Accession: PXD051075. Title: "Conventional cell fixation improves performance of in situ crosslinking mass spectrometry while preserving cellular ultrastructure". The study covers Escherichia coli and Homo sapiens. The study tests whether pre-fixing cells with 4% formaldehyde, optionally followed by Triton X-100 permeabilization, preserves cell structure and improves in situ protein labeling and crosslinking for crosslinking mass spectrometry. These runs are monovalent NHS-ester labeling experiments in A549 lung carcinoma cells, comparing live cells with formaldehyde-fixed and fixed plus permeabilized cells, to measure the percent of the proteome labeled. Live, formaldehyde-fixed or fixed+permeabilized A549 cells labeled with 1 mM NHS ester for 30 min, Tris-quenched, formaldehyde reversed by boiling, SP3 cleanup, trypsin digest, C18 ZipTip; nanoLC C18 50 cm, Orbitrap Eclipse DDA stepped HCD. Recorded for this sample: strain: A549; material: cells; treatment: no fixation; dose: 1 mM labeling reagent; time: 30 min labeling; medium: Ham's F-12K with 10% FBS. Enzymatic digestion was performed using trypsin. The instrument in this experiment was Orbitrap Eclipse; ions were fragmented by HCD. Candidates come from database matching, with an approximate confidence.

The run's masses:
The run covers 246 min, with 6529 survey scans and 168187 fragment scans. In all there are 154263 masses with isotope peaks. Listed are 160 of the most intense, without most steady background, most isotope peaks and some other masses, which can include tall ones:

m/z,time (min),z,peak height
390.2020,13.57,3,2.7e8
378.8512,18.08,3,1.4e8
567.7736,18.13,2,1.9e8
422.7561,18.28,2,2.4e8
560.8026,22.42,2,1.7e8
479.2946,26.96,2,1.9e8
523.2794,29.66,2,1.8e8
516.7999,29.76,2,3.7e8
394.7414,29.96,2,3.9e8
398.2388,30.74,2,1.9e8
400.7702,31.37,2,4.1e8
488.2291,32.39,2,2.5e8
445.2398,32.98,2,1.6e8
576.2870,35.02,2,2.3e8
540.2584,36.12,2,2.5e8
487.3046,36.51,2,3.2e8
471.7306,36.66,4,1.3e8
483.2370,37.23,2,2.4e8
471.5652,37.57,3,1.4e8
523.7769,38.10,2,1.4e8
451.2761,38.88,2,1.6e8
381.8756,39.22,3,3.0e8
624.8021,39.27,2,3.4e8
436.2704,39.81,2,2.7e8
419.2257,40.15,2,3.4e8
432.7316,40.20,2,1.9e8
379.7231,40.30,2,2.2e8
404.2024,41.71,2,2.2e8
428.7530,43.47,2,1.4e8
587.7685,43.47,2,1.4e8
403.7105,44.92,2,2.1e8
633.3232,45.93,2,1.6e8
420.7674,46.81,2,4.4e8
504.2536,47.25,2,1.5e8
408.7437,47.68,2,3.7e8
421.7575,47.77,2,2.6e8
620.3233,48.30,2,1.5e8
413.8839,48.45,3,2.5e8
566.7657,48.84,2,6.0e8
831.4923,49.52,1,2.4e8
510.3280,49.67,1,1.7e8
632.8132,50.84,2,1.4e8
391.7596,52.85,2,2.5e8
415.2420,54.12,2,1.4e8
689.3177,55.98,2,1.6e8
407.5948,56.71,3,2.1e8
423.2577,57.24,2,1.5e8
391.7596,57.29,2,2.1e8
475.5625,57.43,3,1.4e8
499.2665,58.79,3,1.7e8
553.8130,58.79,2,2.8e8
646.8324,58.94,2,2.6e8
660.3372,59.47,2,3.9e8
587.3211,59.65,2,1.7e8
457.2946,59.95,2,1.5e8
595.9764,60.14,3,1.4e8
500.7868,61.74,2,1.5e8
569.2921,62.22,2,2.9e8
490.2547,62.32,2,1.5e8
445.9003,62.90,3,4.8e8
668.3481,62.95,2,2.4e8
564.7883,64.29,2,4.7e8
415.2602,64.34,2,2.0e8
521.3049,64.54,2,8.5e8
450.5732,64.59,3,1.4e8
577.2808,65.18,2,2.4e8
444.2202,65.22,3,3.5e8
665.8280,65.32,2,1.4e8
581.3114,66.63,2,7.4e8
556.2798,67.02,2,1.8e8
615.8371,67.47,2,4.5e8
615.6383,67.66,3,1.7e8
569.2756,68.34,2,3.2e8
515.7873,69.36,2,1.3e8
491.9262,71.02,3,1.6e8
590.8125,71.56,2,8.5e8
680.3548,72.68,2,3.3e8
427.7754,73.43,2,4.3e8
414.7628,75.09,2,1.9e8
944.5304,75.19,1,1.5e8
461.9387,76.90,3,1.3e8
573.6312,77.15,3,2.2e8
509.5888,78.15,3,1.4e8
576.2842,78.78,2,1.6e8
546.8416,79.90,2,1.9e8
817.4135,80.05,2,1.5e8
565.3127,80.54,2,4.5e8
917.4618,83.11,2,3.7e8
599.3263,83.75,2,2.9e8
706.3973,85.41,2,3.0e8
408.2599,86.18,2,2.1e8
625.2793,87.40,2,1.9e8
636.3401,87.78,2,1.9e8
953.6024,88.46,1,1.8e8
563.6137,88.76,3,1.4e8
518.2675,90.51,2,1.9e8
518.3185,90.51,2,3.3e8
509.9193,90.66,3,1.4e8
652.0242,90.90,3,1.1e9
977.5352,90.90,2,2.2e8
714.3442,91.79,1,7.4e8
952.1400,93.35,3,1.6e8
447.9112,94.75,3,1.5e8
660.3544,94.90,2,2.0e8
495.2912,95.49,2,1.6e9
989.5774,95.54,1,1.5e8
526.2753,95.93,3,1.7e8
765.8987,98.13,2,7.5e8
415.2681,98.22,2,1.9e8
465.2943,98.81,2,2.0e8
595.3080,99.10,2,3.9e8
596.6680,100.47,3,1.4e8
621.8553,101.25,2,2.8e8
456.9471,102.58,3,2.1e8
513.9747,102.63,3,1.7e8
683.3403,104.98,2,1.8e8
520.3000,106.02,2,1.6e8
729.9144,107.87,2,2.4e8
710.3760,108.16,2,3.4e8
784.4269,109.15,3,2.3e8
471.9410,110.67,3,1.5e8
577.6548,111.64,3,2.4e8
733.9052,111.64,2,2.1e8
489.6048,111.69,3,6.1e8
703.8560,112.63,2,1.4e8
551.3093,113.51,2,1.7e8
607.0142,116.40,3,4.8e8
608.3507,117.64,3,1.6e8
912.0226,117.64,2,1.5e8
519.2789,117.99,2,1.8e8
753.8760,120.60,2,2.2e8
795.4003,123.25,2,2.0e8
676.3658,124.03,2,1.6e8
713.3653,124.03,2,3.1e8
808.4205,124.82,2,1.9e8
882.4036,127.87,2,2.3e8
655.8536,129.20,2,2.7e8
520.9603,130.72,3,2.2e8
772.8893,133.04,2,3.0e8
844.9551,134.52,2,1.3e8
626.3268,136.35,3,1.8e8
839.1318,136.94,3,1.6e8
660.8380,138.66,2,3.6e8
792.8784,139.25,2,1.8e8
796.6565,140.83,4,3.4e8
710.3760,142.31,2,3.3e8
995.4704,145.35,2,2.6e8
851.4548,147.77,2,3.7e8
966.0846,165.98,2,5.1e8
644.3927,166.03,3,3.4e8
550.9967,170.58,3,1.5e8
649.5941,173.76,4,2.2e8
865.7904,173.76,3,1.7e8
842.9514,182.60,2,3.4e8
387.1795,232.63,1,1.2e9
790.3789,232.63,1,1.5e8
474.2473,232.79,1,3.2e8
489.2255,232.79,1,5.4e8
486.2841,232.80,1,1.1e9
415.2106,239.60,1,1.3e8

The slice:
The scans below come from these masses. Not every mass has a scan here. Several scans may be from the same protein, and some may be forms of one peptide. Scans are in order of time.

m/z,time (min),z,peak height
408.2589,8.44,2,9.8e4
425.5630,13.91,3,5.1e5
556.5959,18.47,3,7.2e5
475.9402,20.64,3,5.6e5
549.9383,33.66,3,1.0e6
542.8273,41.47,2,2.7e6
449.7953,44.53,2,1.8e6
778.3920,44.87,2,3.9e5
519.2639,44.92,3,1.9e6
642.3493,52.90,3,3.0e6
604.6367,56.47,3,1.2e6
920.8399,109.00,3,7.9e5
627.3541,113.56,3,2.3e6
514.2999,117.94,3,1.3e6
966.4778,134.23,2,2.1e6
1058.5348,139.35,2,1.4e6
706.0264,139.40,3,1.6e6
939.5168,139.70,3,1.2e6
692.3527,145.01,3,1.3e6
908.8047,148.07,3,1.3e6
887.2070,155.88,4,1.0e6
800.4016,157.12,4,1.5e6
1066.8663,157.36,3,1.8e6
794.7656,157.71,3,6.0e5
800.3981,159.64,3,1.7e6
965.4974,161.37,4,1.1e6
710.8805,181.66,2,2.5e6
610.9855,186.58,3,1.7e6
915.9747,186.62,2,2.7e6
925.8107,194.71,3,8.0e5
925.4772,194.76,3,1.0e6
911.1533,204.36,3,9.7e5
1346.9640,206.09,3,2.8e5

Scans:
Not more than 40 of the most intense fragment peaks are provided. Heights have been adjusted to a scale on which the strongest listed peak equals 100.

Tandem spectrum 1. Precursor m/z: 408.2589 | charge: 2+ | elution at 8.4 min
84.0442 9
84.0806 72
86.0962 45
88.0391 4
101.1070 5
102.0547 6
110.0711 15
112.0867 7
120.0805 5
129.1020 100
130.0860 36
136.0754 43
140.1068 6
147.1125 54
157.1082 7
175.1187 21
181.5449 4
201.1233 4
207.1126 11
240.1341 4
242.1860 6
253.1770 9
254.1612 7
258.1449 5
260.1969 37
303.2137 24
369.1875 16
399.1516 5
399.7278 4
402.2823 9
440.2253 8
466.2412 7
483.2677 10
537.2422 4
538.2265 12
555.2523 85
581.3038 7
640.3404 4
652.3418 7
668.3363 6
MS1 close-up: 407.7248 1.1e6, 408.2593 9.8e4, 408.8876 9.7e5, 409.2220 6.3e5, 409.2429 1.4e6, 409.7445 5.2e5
Peak assignments: y1 +K 147.11, y2 +R 303.21, y3 +V 402.28, y1-H2O 129.10, y1-NH3 130.09, a1 101.11, imm K-NH3 84.08, imm L/I 86.10, imm D 88.04, imm R-NH3 112.09
Peptide: KGDIVRK
Confidence: 40%
Competing matches: KDGLVKR 25%
From: Vacuolar protein sorting-associated protein 26B (VPS26B, Q4G0F5), if the peptide is right

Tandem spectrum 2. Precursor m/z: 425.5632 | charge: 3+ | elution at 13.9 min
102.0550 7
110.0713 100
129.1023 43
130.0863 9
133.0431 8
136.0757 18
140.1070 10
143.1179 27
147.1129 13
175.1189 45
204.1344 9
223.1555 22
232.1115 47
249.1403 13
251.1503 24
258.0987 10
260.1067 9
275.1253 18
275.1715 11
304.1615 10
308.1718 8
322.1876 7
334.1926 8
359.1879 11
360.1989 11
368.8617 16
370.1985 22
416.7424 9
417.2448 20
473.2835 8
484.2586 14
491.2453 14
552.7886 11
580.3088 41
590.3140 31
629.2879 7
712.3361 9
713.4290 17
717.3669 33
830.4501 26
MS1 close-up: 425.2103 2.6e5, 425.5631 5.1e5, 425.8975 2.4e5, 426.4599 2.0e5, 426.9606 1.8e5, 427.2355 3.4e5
Peak assignments: y1 +R 175.12, y2 +E 304.16, y3 +I 417.24, y4 +Y 580.31, y5 +H 717.37, y5^2 359.19, y6 +L 830.45, y7^2 +H 484.26, y8^2 +H 552.79, y8^3 368.86, b3 +AVH 308.17, a2 143.12, int(HL-CO) 223.16, int(HL) 251.15, int(HH) 275.13, imm E 102.06, imm H 110.07, imm Y 136.08
Peptide: AVHHLHYIER
Confidence: 99%
Competing matches: none found
From: Small ribosomal subunit protein uS5m (MRPS5, P82675)

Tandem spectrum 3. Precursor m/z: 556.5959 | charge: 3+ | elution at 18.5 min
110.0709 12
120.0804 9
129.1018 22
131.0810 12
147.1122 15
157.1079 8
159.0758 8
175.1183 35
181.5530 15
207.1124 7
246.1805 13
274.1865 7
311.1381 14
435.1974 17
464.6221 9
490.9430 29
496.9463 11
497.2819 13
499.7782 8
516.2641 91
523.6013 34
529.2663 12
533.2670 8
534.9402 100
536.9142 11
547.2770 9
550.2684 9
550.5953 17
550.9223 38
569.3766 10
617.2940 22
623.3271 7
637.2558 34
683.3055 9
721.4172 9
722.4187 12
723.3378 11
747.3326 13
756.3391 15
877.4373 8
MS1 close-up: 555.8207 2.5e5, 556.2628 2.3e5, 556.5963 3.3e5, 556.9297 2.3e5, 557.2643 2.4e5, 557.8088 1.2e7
Peak assignments: y1 +R 175.12, y9^2 516.26, y11^2 +SN(+0.98) 617.29, y13^2 +YD 756.34, b3 +RYD 435.20, b5 +SN(+0.98) 637.26, b12^2 683.31, b13^2 +Q 747.33, y1-H2O 157.11, parent-H2O^3 550.60, parent-NH3^3 550.92
Peptide: RYDSN(+0.98)SGGEREIQR
Confidence: 85%
Competing matches: none found
From: 26S proteasome regulatory subunit 4 (PSMC1, P62191)

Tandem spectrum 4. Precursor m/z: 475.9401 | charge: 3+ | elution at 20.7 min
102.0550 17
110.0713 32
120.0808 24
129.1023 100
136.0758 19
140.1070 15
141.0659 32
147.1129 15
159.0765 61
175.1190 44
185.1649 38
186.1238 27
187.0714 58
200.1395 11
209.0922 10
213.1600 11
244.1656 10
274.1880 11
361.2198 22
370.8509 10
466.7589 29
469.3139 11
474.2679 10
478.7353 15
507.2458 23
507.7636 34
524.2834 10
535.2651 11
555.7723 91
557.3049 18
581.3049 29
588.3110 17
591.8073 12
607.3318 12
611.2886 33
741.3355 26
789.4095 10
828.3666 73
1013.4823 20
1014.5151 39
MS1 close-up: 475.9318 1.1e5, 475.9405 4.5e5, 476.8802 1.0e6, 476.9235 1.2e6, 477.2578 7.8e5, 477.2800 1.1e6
Peak assignments: y1 +K 147.11, y7 789.41, y9 +PQ 1014.52, y9^2 507.76, y11^2 +AK 607.33, b2 +VL 213.16, y1-H2O 129.10, a2 185.16, imm E 102.06
Peptide: VLAKPQNTAEVQK
Confidence: 90%
Competing matches: none found
From: Poliovirus receptor (PVR, P15151)
Likely interfering peptide: GEEPGKSC(+57.02)GYSVR (3+, m/z 475.89): y1 175.12, b2 187.07, y2 274.19, y3 361.22, y4 524.28, y5 581.30, y6 741.34, y7 828.37, y9 1013.48

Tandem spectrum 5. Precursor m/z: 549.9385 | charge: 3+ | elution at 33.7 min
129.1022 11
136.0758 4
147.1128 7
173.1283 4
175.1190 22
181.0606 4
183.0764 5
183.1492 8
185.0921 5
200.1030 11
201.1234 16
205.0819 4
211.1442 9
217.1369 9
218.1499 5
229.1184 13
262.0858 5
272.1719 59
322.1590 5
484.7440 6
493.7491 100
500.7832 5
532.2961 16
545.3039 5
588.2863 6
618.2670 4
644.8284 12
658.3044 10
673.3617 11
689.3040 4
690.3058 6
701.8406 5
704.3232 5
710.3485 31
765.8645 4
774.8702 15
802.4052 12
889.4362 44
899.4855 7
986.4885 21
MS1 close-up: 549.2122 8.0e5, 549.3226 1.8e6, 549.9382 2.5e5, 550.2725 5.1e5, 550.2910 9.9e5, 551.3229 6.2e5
Peak assignments: y1 +K 147.11, y2 +A 218.15, y10^2 588.29, y11^2 +L 644.83, y12^2 +M 710.35, y13^2 +E 774.87, b2 +VE 229.12, y1-H2O 129.10, y6-NH3^2 322.16, y12-NH3^2 701.84, y13-H2O^2 765.86, a2 201.12
Peptide: VEMLETERGQQEAK
Confidence: 90%
Competing matches: none found
From: Nuclear mitotic apparatus protein 1 (NUMA1, Q14980)
Likely interfering peptide: IPSEQEQLR (2+, m/z 550.29): y1 175.12, b2 211.14, y4 545.30, y5 673.36, y6 802.41, y7 889.44, y8 986.49

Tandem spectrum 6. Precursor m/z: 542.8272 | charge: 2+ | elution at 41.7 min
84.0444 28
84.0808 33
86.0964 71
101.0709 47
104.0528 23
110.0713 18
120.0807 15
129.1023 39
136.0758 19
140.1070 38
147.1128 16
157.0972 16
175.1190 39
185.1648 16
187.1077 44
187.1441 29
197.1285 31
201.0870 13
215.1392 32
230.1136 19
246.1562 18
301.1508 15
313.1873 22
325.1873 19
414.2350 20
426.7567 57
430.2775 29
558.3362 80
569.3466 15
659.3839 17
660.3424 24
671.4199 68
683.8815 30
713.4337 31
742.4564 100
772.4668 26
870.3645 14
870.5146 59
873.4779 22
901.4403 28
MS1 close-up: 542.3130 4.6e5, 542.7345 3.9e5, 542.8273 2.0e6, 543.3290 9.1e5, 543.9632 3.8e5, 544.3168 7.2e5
Peak assignments: y1 +R 175.12, y2 +A 246.16, y3 +K(+56.03) 430.28, y4 +Q 558.34, y5 +I 671.42, y6 +A 742.46, y7 +Q 870.51, b2 +LT 215.14, b4 +QA 414.24, b2-H2O 197.13, b3-H2O 325.19, a2 187.14, int(TQ) 230.11, int(TQA) 301.15, int(QK(+56.03)) 313.19, imm Q-NH3 84.04, imm L/I 86.10, imm Q 101.07
Peptide: LTQAIQK(+56.03)AR
Confidence: 90%
Competing matches: none found
From: Small ribosomal subunit protein mS40 (MRPS18B, Q9Y676)

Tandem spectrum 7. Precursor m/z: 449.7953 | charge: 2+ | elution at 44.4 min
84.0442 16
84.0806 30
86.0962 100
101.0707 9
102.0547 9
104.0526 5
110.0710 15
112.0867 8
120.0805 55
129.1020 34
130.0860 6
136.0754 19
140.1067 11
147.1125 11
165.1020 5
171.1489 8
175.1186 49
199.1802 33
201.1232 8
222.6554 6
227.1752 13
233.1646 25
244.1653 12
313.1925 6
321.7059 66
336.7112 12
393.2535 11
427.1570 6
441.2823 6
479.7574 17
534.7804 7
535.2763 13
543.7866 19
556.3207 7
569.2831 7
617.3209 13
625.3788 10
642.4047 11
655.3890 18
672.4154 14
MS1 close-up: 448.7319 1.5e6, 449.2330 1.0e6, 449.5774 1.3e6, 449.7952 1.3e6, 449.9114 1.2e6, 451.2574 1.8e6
Peak assignments: y1 +R 175.12, y5 672.42, y5^2 336.71, y6^2 +I 393.25, b2 +LI 227.18, y4-NH3 556.32, y5-NH3 655.39, a2 199.18, parent-NH3^2 441.28, imm E-H2O 84.04, imm L/I 86.10, imm E 102.05, imm R-NH3 112.09
Peptide: LIVELRR
Confidence: 85%
Competing matches: none found
From: Sigma non-opioid intracellular receptor 1 (SIGMAR1, Q99720)

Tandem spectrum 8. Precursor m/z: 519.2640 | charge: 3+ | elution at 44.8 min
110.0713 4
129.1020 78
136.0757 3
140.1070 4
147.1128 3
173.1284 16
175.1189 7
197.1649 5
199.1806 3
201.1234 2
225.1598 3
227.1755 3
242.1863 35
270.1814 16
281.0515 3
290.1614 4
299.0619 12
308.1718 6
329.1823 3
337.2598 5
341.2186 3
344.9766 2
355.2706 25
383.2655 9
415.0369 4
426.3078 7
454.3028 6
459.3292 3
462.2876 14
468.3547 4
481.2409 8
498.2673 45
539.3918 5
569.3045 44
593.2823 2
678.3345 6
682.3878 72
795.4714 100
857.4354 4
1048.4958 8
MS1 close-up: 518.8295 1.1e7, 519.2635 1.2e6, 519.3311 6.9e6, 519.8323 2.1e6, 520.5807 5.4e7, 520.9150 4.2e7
Peak assignments: y1 +K 147.11, y3^2 +VV 173.13, y9 1048.50, y10^2 +H 593.28, y12^2 +GI 678.33, b2 +TV 201.12, y1-H2O 129.10, imm H 110.07
Peptide: TVGIHPTC(+57.02)SEEVVK
Confidence: 90%
Competing matches: none found
From: Thioredoxin reductase 2, mitochondrial (TXNRD2, Q9NNW7)
Likely interfering peptide: IKIIAPPER (2+, m/z 518.83): y1 175.12, b2 242.19, b3 355.27, b4 468.35, y4 498.27, b5 539.39, y5 569.30, y6 682.39, y7 795.47

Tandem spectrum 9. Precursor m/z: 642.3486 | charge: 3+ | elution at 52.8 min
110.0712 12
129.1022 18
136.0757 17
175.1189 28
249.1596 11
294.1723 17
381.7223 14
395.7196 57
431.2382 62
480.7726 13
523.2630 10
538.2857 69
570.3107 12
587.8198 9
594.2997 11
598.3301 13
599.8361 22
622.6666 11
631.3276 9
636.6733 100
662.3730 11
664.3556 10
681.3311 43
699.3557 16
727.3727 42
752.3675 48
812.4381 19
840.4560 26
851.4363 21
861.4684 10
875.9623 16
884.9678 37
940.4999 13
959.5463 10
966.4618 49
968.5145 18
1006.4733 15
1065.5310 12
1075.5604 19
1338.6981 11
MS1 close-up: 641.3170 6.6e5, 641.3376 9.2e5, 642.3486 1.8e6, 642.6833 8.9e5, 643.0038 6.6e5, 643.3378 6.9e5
Peak assignments: nothing assigned
Peptide: no peptide assigned

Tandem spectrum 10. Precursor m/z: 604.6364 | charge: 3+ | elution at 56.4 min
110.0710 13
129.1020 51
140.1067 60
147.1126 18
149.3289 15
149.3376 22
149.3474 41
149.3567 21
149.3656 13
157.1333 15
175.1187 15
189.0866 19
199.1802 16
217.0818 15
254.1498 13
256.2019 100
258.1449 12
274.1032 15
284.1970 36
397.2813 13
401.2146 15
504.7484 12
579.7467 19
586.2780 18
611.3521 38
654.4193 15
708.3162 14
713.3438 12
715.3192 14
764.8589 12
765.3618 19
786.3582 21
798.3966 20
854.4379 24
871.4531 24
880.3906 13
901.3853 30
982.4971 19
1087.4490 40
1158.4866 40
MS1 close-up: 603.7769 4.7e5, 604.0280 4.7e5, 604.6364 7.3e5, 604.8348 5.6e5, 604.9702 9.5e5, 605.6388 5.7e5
Peak assignments: y1 +K 147.11, y5 586.28, y6 +E 715.32, y7 +A 786.36, y8 +D 901.39, y10 +GE 1087.45, y11 +A 1158.49, y11^2 579.75, y14^2 +TGV 708.32, y15^2 +L 764.86, b2 +K(+56.03)V 284.20, b3 +L 397.28, b6 +TGV 654.42, y1-H2O 129.10, a1 157.13, a2 256.20, int(TGV) 258.14, imm H 110.07, y15^2 iso1 765.36
Peptide: K(+56.03)VLTGVAGEDAEC(+57.02)HAAK
Confidence: 90%
Competing matches: none found
From: Importin-7 (IPO7, O95373)

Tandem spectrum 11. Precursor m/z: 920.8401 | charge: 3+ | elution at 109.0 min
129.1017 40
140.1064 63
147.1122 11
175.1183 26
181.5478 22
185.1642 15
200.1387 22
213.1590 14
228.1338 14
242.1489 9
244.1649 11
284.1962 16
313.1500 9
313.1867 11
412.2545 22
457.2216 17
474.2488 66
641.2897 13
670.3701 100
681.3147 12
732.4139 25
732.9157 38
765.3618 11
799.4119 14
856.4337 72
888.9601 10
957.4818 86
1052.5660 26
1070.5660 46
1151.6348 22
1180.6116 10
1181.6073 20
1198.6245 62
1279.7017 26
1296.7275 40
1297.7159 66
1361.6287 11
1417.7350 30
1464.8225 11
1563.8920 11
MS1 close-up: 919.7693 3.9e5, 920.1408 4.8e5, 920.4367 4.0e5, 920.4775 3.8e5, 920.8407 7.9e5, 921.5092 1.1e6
Peak assignments: y1 +R 175.12, y4 +PMA 474.25, y6 +PV 670.37, y7 +E 799.41, y8 +G 856.43, y9 +T 957.48, y10 +L 1070.57, y11 +Q 1198.62, b2 +VL 213.16, b3 +A 284.20, b10 1052.57, b11 +V 1151.63, b12 +Q 1279.70, b13^2 +K(+56.03) 732.41, y4-NH3 457.22, y11-H2O 1180.61, y11-NH3 1181.61, a2 185.16, int(AK) 200.14, int(VQ) 228.13, int(QL) 242.15, int(QK(+56.03)) 313.19, int(VQK(+56.03)) 412.25, int(PQNTAE) 641.29, b13^2 iso1 732.92
Peptide: VLAKPQNTAEVQK(+56.03)VQLTGEPVPMAR
Confidence: 90%
Competing matches: none found
From: Poliovirus receptor (PVR, P15151)

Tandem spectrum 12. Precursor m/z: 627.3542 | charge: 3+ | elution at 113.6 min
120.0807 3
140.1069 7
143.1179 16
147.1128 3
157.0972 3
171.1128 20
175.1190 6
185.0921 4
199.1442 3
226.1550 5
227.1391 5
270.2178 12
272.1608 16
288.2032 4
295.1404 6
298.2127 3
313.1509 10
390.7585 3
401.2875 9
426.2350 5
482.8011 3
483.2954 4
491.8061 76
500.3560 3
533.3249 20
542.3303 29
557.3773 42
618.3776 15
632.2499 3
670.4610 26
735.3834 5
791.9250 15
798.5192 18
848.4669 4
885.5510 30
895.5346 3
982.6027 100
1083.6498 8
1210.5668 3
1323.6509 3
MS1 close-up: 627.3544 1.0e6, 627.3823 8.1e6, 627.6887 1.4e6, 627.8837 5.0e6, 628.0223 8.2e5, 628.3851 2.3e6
Peak assignments: y1 +K 147.11, y13^2 735.38, y14^2 +L 791.93, y15^2 +L 848.47, b2 +K(+56.03)L 298.21, a2 270.22
Peptide: K(+56.03)LLSSDRNPPIDDLIK
Confidence: 40%
Competing matches: none found
From: Importin subunit alpha-3 (KPNA4, O00629) (or a close relative), if the peptide is right

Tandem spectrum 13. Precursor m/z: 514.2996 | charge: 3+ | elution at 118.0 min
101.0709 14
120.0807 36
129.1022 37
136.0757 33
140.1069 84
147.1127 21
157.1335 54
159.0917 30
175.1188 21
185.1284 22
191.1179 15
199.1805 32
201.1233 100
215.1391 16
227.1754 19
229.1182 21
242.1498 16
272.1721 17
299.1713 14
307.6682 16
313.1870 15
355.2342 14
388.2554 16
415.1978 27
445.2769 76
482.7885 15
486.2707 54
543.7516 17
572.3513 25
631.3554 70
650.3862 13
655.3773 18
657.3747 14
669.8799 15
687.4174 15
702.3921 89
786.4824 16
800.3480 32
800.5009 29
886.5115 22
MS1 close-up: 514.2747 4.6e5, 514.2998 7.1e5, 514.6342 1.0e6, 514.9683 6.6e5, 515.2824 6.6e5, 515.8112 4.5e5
Peak assignments: nothing assigned
Peptide: unidentified

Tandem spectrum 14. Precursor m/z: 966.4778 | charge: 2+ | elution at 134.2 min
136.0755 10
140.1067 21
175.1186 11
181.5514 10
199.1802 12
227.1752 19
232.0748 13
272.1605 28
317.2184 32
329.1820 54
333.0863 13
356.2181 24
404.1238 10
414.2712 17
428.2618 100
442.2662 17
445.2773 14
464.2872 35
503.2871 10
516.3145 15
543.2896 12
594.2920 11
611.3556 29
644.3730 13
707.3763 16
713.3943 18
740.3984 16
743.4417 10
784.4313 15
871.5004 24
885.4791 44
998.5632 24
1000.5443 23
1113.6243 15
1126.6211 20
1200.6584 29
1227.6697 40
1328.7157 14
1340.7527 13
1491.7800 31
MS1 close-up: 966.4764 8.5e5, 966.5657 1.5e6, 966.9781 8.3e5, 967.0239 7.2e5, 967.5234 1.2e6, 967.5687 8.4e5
Peak assignments: y1 +R 175.12, y4 +PVG 428.26, y5 +D 543.29, y7 +GL 713.39, y8 +A 784.43, y9 +T 885.48, y10 +I 998.56, y11 +Q 1126.62, y12 +T 1227.67, y13 +L 1340.75, b2 +AC(+57.02) 232.07, b4 +GD 404.12, int(C(+57.02)GD) 333.09
Peptide: AC(+57.02)GDSTLTQITAGLDPVGR
Confidence: 99%
Competing matches: none found
From: Guanine nucleotide-binding protein G(I)/G(S)/G(T) subunit beta-2 (GNB2, P62879)

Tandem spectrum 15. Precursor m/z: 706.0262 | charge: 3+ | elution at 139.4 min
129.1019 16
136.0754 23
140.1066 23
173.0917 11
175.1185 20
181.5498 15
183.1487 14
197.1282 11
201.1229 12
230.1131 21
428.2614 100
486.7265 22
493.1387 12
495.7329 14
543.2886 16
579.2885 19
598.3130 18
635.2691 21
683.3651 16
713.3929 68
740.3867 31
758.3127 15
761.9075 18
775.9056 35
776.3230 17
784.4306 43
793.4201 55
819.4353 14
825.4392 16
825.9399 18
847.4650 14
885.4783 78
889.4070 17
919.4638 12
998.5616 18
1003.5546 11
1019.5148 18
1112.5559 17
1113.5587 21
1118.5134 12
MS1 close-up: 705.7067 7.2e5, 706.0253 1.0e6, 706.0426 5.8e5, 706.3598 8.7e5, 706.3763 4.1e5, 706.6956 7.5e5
Peak assignments: y1 +R 175.12, y4 +PVG 428.26, y5 +D 543.29, y7 +GL 713.39, y8 +A 784.43, y9 +T 885.48, y10 +I 998.56, b7 776.32, b8 +L 889.41, b9^2 +T 495.73, b10 +Q 1118.51, b7-H2O 758.31, b9-H2O^2 486.73, int(TA) 173.09, int(PV) 197.13, int(TQ) 230.11
Peptide: (+56.03)-KAC(+57.02)GDSTLTQITAGLDPVGR
Confidence: 25%
Competing matches: K(+56.03)AC(+57.02)GDSTLTQITAGLDPVGR 20%
From: Guanine nucleotide-binding protein G(I)/G(S)/G(T) subunit beta-2 (GNB2, P62879), if the peptide is right

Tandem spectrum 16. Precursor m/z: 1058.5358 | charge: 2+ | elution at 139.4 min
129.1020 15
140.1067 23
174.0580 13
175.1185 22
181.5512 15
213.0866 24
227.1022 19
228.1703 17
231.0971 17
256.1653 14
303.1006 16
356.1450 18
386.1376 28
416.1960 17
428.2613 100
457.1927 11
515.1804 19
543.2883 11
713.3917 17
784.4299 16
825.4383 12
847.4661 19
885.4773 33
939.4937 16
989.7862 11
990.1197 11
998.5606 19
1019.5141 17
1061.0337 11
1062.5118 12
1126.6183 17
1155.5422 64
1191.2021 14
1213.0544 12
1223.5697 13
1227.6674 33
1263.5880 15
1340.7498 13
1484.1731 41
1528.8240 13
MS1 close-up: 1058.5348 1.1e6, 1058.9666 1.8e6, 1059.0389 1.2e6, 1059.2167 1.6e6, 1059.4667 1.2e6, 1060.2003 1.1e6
Compared with scan 14, the neutral mass is about 184.12 Da heavier. Shared peaks include that scan's y5, y7, y8, y9, y10, y11, y12 and y13. Shifted by that mass: that scan's b2 to 416.20 (b3 here).
Peak assignments: y1 +R 175.12, y4 +PVG 428.26, y5 +D 543.29, y7 +GL 713.39, y8 +A 784.43, y9 +T 885.48, y10 +I 998.56, y11 +Q 1126.62, y12 +T 1227.67, y13 +L 1340.75, y15 +ST 1528.82, b2 +K(+56.03)A 256.17, b3 +C(+57.02) 416.20, a2 228.17, int(DP) 213.09
Peptide: K(+56.03)AC(+57.02)GDSTLTQITAGLDPVGR
Confidence: 85%
Competing matches: none found
From: Guanine nucleotide-binding protein G(I)/G(S)/G(T) subunit beta-2 (GNB2, P62879)

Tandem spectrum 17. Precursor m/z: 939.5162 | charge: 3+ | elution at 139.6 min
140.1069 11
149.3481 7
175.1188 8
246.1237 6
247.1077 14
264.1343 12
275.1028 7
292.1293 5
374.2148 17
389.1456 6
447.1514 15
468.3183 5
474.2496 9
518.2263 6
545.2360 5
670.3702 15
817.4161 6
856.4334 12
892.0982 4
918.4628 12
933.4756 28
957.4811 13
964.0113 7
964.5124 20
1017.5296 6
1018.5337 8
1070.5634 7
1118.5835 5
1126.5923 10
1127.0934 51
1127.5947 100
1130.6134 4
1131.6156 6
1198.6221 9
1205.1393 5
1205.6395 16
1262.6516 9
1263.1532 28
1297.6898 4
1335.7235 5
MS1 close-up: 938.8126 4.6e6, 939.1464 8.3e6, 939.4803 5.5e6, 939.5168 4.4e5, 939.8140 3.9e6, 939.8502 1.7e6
Peak assignments: y1 +R 175.12, y4 +PMA 474.25, y6 +PV 670.37, y8 +GE 856.43, y9 +T 957.48, y10 +L 1070.56, y11 +Q 1198.62, y12 +V 1297.69, y20^2 1126.59, b4 468.32, b12 1335.72
Peptide: VLAK(+56.03)PQNTAEVQK(+56.03)VQLTGEPVPMAR
Confidence: 35%
Competing matches: none found
From: Poliovirus receptor (PVR, P15151), if the peptide is right

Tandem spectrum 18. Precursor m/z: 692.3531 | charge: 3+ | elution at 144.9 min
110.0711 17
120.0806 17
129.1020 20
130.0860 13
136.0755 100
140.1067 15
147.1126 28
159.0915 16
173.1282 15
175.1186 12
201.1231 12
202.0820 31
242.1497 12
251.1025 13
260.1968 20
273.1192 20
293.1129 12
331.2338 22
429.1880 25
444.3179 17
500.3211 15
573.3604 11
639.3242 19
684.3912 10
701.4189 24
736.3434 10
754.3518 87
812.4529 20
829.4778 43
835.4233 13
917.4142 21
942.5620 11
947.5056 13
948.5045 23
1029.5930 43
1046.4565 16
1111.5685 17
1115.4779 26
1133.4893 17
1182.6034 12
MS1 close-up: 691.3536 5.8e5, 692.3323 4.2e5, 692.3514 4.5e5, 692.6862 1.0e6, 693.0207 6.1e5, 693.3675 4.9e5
Peak assignments: y1 +K 147.11, y2 +L 260.20, y3 +A 331.23, y4 +L 444.32, y5 +E 573.36, y6 +Q 701.42, y7 +Q 829.48, y8 +L 942.56, y9 +S 1029.59, b4 429.19, b6 +PL 639.32, b7 +D 754.35, b8 +Y 917.41, b9 +E 1046.46, b10 +S 1133.49, y1-H2O 129.10, y1-NH3 130.09, y6-NH3 684.39, y7-NH3 812.45, b7-H2O 736.34, b10-H2O 1115.48, int(SL-CO) 173.13, int(SL) 201.12, int(LQ) 242.15, int(YE) 293.11, imm H 110.07, imm F 120.08, imm Y 136.08
Peptide: HSFGPLDYESLQQELALK
Confidence: 99%
Competing matches: none found
From: Isoform 3 of Glutaminase kidney isoform, mitochondrial (GLS, O94925-3)

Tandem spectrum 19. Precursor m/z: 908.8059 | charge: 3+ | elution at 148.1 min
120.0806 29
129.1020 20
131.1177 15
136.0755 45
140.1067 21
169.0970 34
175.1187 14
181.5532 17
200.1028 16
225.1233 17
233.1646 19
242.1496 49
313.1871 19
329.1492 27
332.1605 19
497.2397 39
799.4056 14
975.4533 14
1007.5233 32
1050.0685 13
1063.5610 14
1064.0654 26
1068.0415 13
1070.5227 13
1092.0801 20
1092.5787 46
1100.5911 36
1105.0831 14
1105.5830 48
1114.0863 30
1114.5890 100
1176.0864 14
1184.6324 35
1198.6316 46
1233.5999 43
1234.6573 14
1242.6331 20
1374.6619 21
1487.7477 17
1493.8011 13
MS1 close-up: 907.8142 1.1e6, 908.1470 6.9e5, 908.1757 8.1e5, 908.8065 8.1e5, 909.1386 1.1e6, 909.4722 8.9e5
Peak assignments: y8 975.45, y11 +SQK(+56.03) 1374.66, y12 +L 1487.75, b2 +LQ 242.15, b3 +A 313.19, y1-H2O 129.10, y13-H2O^2 799.41, b2-NH3 225.12, imm Y 136.08
Peptide: LQAQLNELQAQLSQK(+56.03)EQAAEHYK
Confidence: 40%
Competing matches: none found
From: Nuclear mitotic apparatus protein 1 (NUMA1, Q14980), if the peptide is right

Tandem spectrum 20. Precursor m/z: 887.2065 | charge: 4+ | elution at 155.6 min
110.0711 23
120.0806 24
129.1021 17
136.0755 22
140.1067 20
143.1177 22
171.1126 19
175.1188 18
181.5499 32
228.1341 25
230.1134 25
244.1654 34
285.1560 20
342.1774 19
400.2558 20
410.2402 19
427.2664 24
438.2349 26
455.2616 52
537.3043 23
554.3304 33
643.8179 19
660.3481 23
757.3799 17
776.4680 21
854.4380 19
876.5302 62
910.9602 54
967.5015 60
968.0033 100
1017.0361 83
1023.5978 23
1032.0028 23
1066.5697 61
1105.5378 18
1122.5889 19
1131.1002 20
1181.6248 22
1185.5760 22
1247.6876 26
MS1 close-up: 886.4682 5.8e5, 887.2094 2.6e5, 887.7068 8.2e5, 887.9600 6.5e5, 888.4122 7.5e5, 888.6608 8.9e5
Peak assignments: y2 +PK 244.17, y8 876.53, y9 +F 1023.60, y11 +SH 1247.69, y16^2 910.96, y17^2 +L 967.50, y18^2 +V 1017.04, y19^2 +V 1066.57, b2 +AV 171.11, b3 +G 228.13, b4 +N 342.18, b5 +I 455.26, b6 +V 554.33, b12 1185.58, y1-H2O 129.10, b5-NH3 438.23, b6-NH3 537.30, a2 143.12, a5 427.27, int(QT) 230.11, int(GNI) 285.16, imm H 110.07, imm F 120.08, y17^2 iso1 968.00
Peptide: AVGNIVTGTDEQTQVVLNC(+57.02)DALSHFPALLTHPK
Confidence: 90%
Competing matches: none found
From: Importin subunit alpha-3 (KPNA4, O00629)

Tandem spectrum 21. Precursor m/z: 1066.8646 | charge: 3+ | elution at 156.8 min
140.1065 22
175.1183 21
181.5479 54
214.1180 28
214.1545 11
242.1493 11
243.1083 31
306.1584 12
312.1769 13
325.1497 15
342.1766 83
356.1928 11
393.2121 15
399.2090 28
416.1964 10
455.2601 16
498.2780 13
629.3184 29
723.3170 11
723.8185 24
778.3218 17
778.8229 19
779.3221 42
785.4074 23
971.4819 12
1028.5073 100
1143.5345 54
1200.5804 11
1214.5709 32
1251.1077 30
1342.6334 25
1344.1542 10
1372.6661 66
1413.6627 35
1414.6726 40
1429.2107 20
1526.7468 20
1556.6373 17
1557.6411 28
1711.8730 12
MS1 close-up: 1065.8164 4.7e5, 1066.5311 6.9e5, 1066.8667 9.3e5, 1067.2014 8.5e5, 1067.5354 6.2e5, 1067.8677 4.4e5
Peak assignments: y1 +R 175.12, y2 +H 312.18, y3 +S 399.21, y4 +V 498.28, y5 +M 629.32, y7 +GV 785.41, y7^2 393.21, y21^2 1200.58, y22^2 +T 1251.11, y24^2 +SV 1344.15, y25^2 +G 1372.67, y26^2 +I 1429.21, b2 +VN 214.12, b3 +Q 342.18, b4 +I 455.26, y5-H2O^2 306.16, b3-NH3 325.15, b25-NH3^2 1342.63, int(QI-CO) 214.15, int(QI) 242.15, int(NQ) 243.11, int(NQI) 356.19
Peptide: VNQIGSVTEAIQAC(+57.02)KLAQENGW(+15.99)GVMVSHR
Confidence: 85%
Competing matches: none found
From: Gamma-enolase (ENO2, P09104)

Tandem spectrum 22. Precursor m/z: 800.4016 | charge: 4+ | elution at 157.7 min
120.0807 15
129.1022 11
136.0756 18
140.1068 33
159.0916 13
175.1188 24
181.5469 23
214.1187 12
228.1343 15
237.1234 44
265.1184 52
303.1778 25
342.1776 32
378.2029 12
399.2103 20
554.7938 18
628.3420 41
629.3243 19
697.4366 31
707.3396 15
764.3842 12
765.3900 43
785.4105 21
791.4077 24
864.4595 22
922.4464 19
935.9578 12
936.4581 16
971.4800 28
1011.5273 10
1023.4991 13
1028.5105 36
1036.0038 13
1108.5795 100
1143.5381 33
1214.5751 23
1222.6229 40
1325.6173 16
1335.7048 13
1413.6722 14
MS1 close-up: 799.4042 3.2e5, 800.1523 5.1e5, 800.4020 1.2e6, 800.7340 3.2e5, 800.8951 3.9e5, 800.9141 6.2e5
Peak assignments: y1 +R 175.12, y3 +SH 399.21, y5 +MV 629.32, y7 +GV 785.41, b2 +VN 214.12, b3 +Q 342.18, b15-H2O^2 791.41, imm W 159.09
Peptide: VNQIGSVTEAIQAC(+57.02)KLAQENGW(+15.99)GVMVSHR
Confidence: 50%
Competing matches: VNQIGSVTEAIQAC(+57.02)KLAQENGWGVM(+15.99)VSHR 10%
From: Gamma-enolase (ENO2, P09104), if the peptide is right

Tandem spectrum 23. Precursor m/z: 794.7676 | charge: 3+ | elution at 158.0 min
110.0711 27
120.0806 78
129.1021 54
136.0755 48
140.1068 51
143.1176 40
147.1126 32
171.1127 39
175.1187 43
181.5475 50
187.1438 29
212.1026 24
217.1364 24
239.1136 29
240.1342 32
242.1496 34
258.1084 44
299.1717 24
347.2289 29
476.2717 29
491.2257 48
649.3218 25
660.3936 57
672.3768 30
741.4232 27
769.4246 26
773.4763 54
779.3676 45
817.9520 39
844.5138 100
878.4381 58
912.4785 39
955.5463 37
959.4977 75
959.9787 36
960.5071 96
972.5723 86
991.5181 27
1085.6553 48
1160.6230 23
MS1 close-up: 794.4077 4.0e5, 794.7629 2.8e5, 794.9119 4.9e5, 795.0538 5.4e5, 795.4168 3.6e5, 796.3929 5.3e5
Peak assignments: y1 +K 147.11, y3 +SL 347.23, y4 +E 476.27, y5 +K(+56.03) 660.39, y6 +L 773.48, y7 +A 844.51, y8 +Q 972.57, y9 +L 1085.66, b2 +VA 171.11, b3 +Q 299.17, b8 912.48, b11^2 +QEQ 649.32, y1-H2O 129.10, y8-NH3 955.55, a2 143.12
Peptide: VAQEKDQLQEQLQALK(+56.03)ESLK
Confidence: 90%
Competing matches: none found
From: Nuclear mitotic apparatus protein 1 (NUMA1, Q14980)

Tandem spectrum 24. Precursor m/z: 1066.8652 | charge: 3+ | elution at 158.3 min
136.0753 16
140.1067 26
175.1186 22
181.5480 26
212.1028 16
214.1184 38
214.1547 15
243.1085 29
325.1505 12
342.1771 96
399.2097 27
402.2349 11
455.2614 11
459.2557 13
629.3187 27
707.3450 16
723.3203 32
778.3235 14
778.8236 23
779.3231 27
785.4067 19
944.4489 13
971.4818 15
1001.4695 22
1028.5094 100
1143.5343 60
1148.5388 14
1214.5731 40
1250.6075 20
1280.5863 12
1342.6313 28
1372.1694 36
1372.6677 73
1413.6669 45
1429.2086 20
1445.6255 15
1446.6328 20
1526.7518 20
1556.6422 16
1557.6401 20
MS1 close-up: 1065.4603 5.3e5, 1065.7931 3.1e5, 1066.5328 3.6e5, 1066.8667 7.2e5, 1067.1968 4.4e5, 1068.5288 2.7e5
The same precursor as scan 21. Recurring here: that scan's b3, b4, y1, y3, y5, y7, y25^2 and y26^2.
Peak assignments: y1 +R 175.12, y3 +SH 399.21, y5 +MV 629.32, y7 +GV 785.41, y16^2 944.45, y25^2 1372.67, y26^2 +I 1429.21, b2 +VN 214.12, b3 +Q 342.18, b4 +I 455.26, b3-NH3 325.15, b25-NH3^2 1342.63
Peptide: VNQIGSVTEAIQAC(+57.02)KLAQENGW(+15.99)GVMVSHR
Confidence: 80%
Competing matches: VNQIGSVTEAIQAC(+57.02)KLAQENGWGVM(+15.99)VSHR 5%
From: Gamma-enolase (ENO2, P09104)

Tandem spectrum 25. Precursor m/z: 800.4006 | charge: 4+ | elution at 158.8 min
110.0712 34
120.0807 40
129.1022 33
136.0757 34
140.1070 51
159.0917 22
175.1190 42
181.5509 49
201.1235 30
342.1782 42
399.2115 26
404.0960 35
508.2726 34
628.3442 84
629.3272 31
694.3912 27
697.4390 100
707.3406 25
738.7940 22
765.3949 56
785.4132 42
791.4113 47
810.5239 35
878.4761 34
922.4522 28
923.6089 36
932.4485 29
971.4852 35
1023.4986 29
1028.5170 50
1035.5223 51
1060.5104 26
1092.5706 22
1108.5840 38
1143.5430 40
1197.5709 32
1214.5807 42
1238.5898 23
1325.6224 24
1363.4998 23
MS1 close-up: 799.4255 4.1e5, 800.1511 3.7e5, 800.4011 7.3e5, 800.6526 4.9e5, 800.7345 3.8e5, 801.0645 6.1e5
Peak assignments: y1 +R 175.12, y3 +SH 399.21, y5 +MV 629.33, y7 +GV 785.41, b3 +VNQ 342.18, b15-H2O^2 791.41, imm H 110.07, imm W 159.09
Peptide: VNQIGSVTEAIQAC(+57.02)KLAQENGW(+15.99)GVMVSHR
Confidence: 40%
Competing matches: VNQIGSVTEAIQAC(+57.02)KLAQENGWGVM(+15.99)VSHR 20%
From: Gamma-enolase (ENO2, P09104), if the peptide is right
Likely interfering peptide: GRPEPLDLHLGMFLPTLLHQATAEQQER (4+, m/z 800.17): b7 765.39, b8 878.48, y8 932.45, y9 1060.51, y10 1197.57

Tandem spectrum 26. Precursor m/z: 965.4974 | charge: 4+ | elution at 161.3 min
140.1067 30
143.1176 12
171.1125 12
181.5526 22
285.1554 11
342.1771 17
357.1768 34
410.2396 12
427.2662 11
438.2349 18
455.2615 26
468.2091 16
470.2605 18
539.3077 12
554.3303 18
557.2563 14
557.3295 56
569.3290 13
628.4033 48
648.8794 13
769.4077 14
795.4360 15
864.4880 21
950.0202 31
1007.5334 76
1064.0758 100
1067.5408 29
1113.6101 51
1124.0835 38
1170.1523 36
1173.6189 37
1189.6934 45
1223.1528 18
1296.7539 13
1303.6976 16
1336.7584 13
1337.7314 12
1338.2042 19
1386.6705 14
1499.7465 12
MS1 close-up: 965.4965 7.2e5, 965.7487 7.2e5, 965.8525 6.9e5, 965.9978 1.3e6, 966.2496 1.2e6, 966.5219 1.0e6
Peak assignments: y4 557.33, y6 +TH 795.44, y10 1189.69, y11 +F 1336.76, y18^2 1067.54, y19^2 +L 1124.08, y20^2 +V 1173.62, y21^2 +V 1223.15, b2 +AV 171.11, b4 +GN 342.18, b5 +I 455.26, b6 +V 554.33, b5-NH3 438.23, a2 143.12, a5 427.27, int(GNI) 285.16
Peptide: AVGNIVTGTDEQTQVVLNC(+57.02)DALSHFPALLTHPK(+56.03)EK
Confidence: 40%
Competing matches: none found
From: Importin subunit alpha-3 (KPNA4, O00629), if the peptide is right

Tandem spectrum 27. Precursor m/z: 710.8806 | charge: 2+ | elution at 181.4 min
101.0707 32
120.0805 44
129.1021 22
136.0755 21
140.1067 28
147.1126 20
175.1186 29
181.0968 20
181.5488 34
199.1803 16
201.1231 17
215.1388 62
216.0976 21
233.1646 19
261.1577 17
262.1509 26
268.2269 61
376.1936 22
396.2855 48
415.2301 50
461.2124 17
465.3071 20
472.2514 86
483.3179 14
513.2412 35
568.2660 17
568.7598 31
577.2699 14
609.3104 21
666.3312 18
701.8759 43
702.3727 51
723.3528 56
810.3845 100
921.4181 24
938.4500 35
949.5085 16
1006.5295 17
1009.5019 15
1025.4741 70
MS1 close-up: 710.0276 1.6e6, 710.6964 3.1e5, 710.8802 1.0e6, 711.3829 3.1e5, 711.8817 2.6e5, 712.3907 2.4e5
Peak assignments: y1 +K 147.11, y3 +GG 261.16, y5 +PG 415.23, y6 +G 472.25, y7 +H 609.31, y8 +G 666.33, y9 +G 723.35, y10 +S 810.38, y11 +Q 938.45, y12 +S 1025.47, y12^2 513.24, y13^2 +Q 577.27, b1 +(+210.20)-G 268.23, b2 +Q 396.29, b3 +S 483.32, b8 949.51, b9 +G 1006.53, y1-H2O 129.10, y11-NH3 921.42, y11-NH3^2 461.21, y13-H2O^2 568.27, y13-NH3^2 568.76, b3-H2O 465.31, parent-H2O^2 701.88, parent-NH3^2 702.37, int(QS) 216.10, imm Q 101.07
Peptide: (+210.20)-GQSQSGGHGPGGGK
Confidence: 85%
Competing matches: none found
From: 26S proteasome regulatory subunit 4 (PSMC1, P62191)

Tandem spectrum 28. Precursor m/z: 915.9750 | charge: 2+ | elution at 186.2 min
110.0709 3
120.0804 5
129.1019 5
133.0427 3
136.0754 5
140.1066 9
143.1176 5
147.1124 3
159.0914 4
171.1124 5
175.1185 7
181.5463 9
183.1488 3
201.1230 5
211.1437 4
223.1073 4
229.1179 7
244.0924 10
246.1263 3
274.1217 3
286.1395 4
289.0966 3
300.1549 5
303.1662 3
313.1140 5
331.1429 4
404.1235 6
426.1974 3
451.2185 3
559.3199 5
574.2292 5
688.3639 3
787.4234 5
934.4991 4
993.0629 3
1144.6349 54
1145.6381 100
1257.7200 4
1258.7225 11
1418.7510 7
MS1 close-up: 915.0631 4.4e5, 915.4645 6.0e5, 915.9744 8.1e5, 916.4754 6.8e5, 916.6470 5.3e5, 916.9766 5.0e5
Peak assignments: y1 +R 175.12, y5 559.32, y6 +E 688.36, y7 +V 787.42, y8 +F 934.50, y10 +PL 1144.63, y11 +I 1257.72, b2 +GI 171.11, b3 +D 286.14, b5 +QC(+57.02) 574.23, a2 143.12, int(VEA) 300.15, int(DQC(+57.02)) 404.12, imm F 120.08, imm C(cam) 133.04
Peptide: GIDQC(+57.02)IPLFVEAALER
Confidence: 99%
Competing matches: none found
From: Importin-7 (IPO7, O95373)

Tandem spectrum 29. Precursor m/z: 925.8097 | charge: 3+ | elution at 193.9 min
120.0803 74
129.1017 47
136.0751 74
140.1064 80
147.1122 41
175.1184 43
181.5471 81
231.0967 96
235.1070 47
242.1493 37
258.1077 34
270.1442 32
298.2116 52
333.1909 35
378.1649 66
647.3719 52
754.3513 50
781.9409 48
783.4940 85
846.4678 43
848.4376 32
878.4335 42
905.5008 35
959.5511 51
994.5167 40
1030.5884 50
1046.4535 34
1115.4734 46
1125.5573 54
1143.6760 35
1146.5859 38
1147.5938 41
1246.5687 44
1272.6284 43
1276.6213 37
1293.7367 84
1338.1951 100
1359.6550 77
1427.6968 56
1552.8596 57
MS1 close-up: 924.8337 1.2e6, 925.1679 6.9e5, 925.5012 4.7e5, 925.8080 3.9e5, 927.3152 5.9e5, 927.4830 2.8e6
Peak assignments: y1 +K 147.11, y2 +W 333.19, y6 846.47, y7 +L 959.55, y8 +A 1030.59, y9 +L 1143.68, b7 754.35, b9 +YE 1046.45, b11 +SL 1246.57, y1-H2O 129.10, b10-H2O 1115.47, int(LAL) 298.21, imm F 120.08, imm Y 136.08
Peptide: HSFGPLDYESLQQELALK(+56.03)ETVWK via the M+1 peak
Confidence: 40%
Competing matches: none found
From: Isoform 3 of Glutaminase kidney isoform, mitochondrial (GLS, O94925-3), if the peptide is right

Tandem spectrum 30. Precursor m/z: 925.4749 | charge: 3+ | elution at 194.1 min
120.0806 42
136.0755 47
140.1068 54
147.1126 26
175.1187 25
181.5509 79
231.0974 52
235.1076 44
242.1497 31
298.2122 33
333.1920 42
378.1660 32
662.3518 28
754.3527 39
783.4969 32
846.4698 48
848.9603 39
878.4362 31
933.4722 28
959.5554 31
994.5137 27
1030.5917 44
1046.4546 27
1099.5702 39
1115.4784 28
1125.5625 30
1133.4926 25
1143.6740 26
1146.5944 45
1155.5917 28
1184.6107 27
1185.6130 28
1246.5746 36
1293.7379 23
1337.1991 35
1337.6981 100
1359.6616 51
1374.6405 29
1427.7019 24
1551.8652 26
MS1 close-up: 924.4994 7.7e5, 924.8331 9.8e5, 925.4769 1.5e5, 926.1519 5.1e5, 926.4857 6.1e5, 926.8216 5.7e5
Relative to scan 18, the neutral mass is about 699.37 Da heavier. The peaks in common include scan 18's b7, b9, b10 and y1. Moved by the same mass: that scan's y2 to 959.56 (y7 here), y3 to 1030.59 (y8 here), y4 to 1143.67 (y9 here).
Peak assignments: y1 +K 147.11, y2 +W 333.19, y5 +ETV 662.35, y6 +K(+56.03) 846.47, y7 +L 959.56, y8 +A 1030.59, y9 +L 1143.67, b7 754.35, b9 +YE 1046.45, b10 +S 1133.49, b11 +L 1246.57, b12 +Q 1374.64, b10-H2O 1115.48, int(LAL) 298.21, imm F 120.08, imm Y 136.08
Peptide: HSFGPLDYESLQQELALK(+56.03)ETVWK
Confidence: 90%
Competing matches: none found
From: Isoform 3 of Glutaminase kidney isoform, mitochondrial (GLS, O94925-3)

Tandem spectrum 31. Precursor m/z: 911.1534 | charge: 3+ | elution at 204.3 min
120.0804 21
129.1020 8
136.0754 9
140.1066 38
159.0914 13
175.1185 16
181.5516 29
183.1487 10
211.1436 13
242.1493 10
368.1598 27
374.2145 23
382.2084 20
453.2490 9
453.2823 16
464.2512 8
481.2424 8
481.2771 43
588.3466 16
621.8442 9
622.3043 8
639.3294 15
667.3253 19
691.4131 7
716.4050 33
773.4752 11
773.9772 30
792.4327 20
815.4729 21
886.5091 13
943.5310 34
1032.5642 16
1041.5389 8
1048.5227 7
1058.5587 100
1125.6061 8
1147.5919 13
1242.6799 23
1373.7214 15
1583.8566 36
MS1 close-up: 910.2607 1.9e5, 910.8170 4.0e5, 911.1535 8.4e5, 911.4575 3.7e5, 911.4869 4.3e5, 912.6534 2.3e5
Peak assignments: y1 +R 175.12, y3 +AQ 374.21, y5 +TI 588.35, y6 +Q 716.41, y7 +V 815.47, y8 +A 886.51, y9 +G 943.53, y10 +N(+0.98) 1058.56, y11 +K(+56.03) 1242.68, y11^2 621.84, y12 +M 1373.72, y14 +PL 1583.86, y14^2 792.43, y19^2 1032.56, y20^2 +W 1125.61, b3 +YGF 368.16, b4 +L 481.24, b5 +W 667.33, b9 1048.52, b10 +V 1147.59, y10-NH3 1041.54, a4 453.25, a5 639.33, int(PL-CO) 183.15, int(PL) 211.14, int(PGLN) 382.21, int(PGLNV) 481.28, imm F 120.08, imm Y 136.08, imm W 159.09
Peptide: YGFLWPGLNVPLMK(+56.03)N(+0.98)GAVQTIAQR via the M+1 peak
Confidence: 90%
Competing matches: none found
From: Small ribosomal subunit protein uS5m (MRPS5, P82675)

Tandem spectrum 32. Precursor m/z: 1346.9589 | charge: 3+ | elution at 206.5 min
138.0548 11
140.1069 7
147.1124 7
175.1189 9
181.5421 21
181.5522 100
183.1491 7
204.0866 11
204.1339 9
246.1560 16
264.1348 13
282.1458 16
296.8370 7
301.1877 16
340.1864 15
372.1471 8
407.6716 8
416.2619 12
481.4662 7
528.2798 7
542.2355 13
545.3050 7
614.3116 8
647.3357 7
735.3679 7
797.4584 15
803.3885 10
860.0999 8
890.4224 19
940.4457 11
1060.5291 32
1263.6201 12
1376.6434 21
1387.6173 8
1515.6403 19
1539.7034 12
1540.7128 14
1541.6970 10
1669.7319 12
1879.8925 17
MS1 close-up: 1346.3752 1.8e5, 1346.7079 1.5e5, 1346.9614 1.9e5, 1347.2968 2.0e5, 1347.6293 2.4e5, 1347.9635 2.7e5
Peak assignments: y1 +R 175.12, y2 +A 246.16, y4 +AV 416.26, y5 +E 545.31, y7 +EE 803.39, y8 +S 890.42, y10 +GL 1060.53, y13 +GC(+57.02)V 1376.64, y14 +Y 1539.70, y5-NH3 528.28, int(PLE) 340.19, int(PTTVFT) 647.34, y14 iso1 1540.71
Peptide: LFGGSSDLMDYDNVPTTVFTPLEYGC(+57.02)VGLSEEEAVAR
Confidence: 90%
Competing matches: none found
From: Thioredoxin reductase 2, mitochondrial (TXNRD2, Q9NNW7)

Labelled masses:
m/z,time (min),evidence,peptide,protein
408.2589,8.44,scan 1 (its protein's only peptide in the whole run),KGDIVRK (only a guess),"VPS26B, if the peptide is right (rests on one peptide)"
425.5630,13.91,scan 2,AVHHLHYIER,MRPS5
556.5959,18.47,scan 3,RYDSN(+0.98)SGGEREIQR,PSMC1
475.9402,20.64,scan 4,VLAKPQNTAEVQK,PVR
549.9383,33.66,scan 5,VEMLETERGQQEAK,NUMA1
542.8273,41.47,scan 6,LTQAIQK(+56.03)AR,MRPS18B
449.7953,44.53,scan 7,LIVELRR,SIGMAR1
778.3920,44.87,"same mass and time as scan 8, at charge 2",TVGIHPTC(+57.02)SEEVVK,TXNRD2
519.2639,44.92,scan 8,TVGIHPTC(+57.02)SEEVVK,TXNRD2
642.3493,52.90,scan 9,unknown,-
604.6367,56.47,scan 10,K(+56.03)VLTGVAGEDAEC(+57.02)HAAK,IPO7
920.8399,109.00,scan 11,VLAKPQNTAEVQK(+56.03)VQLTGEPVPMAR,PVR
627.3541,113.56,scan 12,K(+56.03)LLSSDRNPPIDDLIK (only a guess),"KPNA4 (or a close relative), if the peptide is right"
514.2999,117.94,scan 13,unknown,-
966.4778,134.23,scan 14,AC(+57.02)GDSTLTQITAGLDPVGR,GNB2
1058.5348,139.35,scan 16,K(+56.03)AC(+57.02)GDSTLTQITAGLDPVGR,GNB2
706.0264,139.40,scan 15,(+56.03)-KAC(+57.02)GDSTLTQITAGLDPVGR (only a guess),"GNB2, if the peptide is right"
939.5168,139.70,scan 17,VLAK(+56.03)PQNTAEVQK(+56.03)VQLTGEPVPMAR (only a guess),"PVR, if the peptide is right"
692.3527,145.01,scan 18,HSFGPLDYESLQQELALK,GLS
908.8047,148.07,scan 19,LQAQLNELQAQLSQK(+56.03)EQAAEHYK (only a guess),"NUMA1, if the peptide is right"
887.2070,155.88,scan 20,AVGNIVTGTDEQTQVVLNC(+57.02)DALSHFPALLTHPK,KPNA4
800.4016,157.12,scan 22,VNQIGSVTEAIQAC(+57.02)KLAQENGW(+15.99)GVMVSHR (only a guess),"ENO2, if the peptide is right"
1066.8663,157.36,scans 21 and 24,VNQIGSVTEAIQAC(+57.02)KLAQENGW(+15.99)GVMVSHR,ENO2
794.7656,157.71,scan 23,VAQEKDQLQEQLQALK(+56.03)ESLK,NUMA1
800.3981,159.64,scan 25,VNQIGSVTEAIQAC(+57.02)KLAQENGW(+15.99)GVMVSHR (only a guess),"ENO2, if the peptide is right"
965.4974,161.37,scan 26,AVGNIVTGTDEQTQVVLNC(+57.02)DALSHFPALLTHPK(+56.03)EK (only a guess),"KPNA4, if the peptide is right"
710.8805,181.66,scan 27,(+210.20)-GQSQSGGHGPGGGK,PSMC1
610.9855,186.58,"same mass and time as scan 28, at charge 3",GIDQC(+57.02)IPLFVEAALER,IPO7
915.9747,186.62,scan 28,GIDQC(+57.02)IPLFVEAALER,IPO7
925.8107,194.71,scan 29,HSFGPLDYESLQQELALK(+56.03)ETVWK via the M+1 peak (only a guess),"GLS, if the peptide is right"
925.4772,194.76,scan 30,HSFGPLDYESLQQELALK(+56.03)ETVWK,GLS
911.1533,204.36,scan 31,YGFLWPGLNVPLMK(+56.03)N(+0.98)GAVQTIAQR via the M+1 peak,MRPS5
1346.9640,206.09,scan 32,LFGGSSDLMDYDNVPTTVFTPLEYGC(+57.02)VGLSEEEAVAR,TXNRD2

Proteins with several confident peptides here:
- Scans 2 and 31: 2 peptides of Small ribosomal subunit protein uS5m (MRPS5, P82675). These scans cover residues 137-160 and 275-284 of its 430 residues.
- Scans 3 and 27: 2 peptides of 26S proteasome regulatory subunit 4 (PSMC1, P62191). These scans cover residues 2-15 and 294-307 of its 440 residues.
- Scans 4 and 11: 2 peptides of Poliovirus receptor (PVR, P15151). These scans cover residues 141-165 of its 417 residues. Scan 17 may belong here too.
- Scans 5 and 23: 2 peptides of Nuclear mitotic apparatus protein 1 (NUMA1, Q14980). These scans cover residues 436-449 and 693-712 of its 2115 residues. Scan 19 may belong here too.
- Scans 8 and 32: 2 peptides of Thioredoxin reductase 2, mitochondrial (TXNRD2, Q9NNW7). These scans cover residues 382-418 and 493-506 of its 524 residues.
- Scans 10 and 28: 2 peptides of Importin-7 (IPO7, O95373). These scans cover residues 724-740 and 753-768 of its 1038 residues.
- Scans 14 and 16: 2 peptides of Guanine nucleotide-binding protein G(I)/G(S)/G(T) subunit beta-2 (GNB2, P62879). These scans cover residues 23-42 of its 340 residues. Scan 15 may belong here too.
- Scans 18 and 30: 2 peptides of Isoform 3 of Glutaminase kidney isoform, mitochondrial (GLS, O94925-3). These scans cover residues 551-573 of its 598 residues. Scan 29 may belong here too.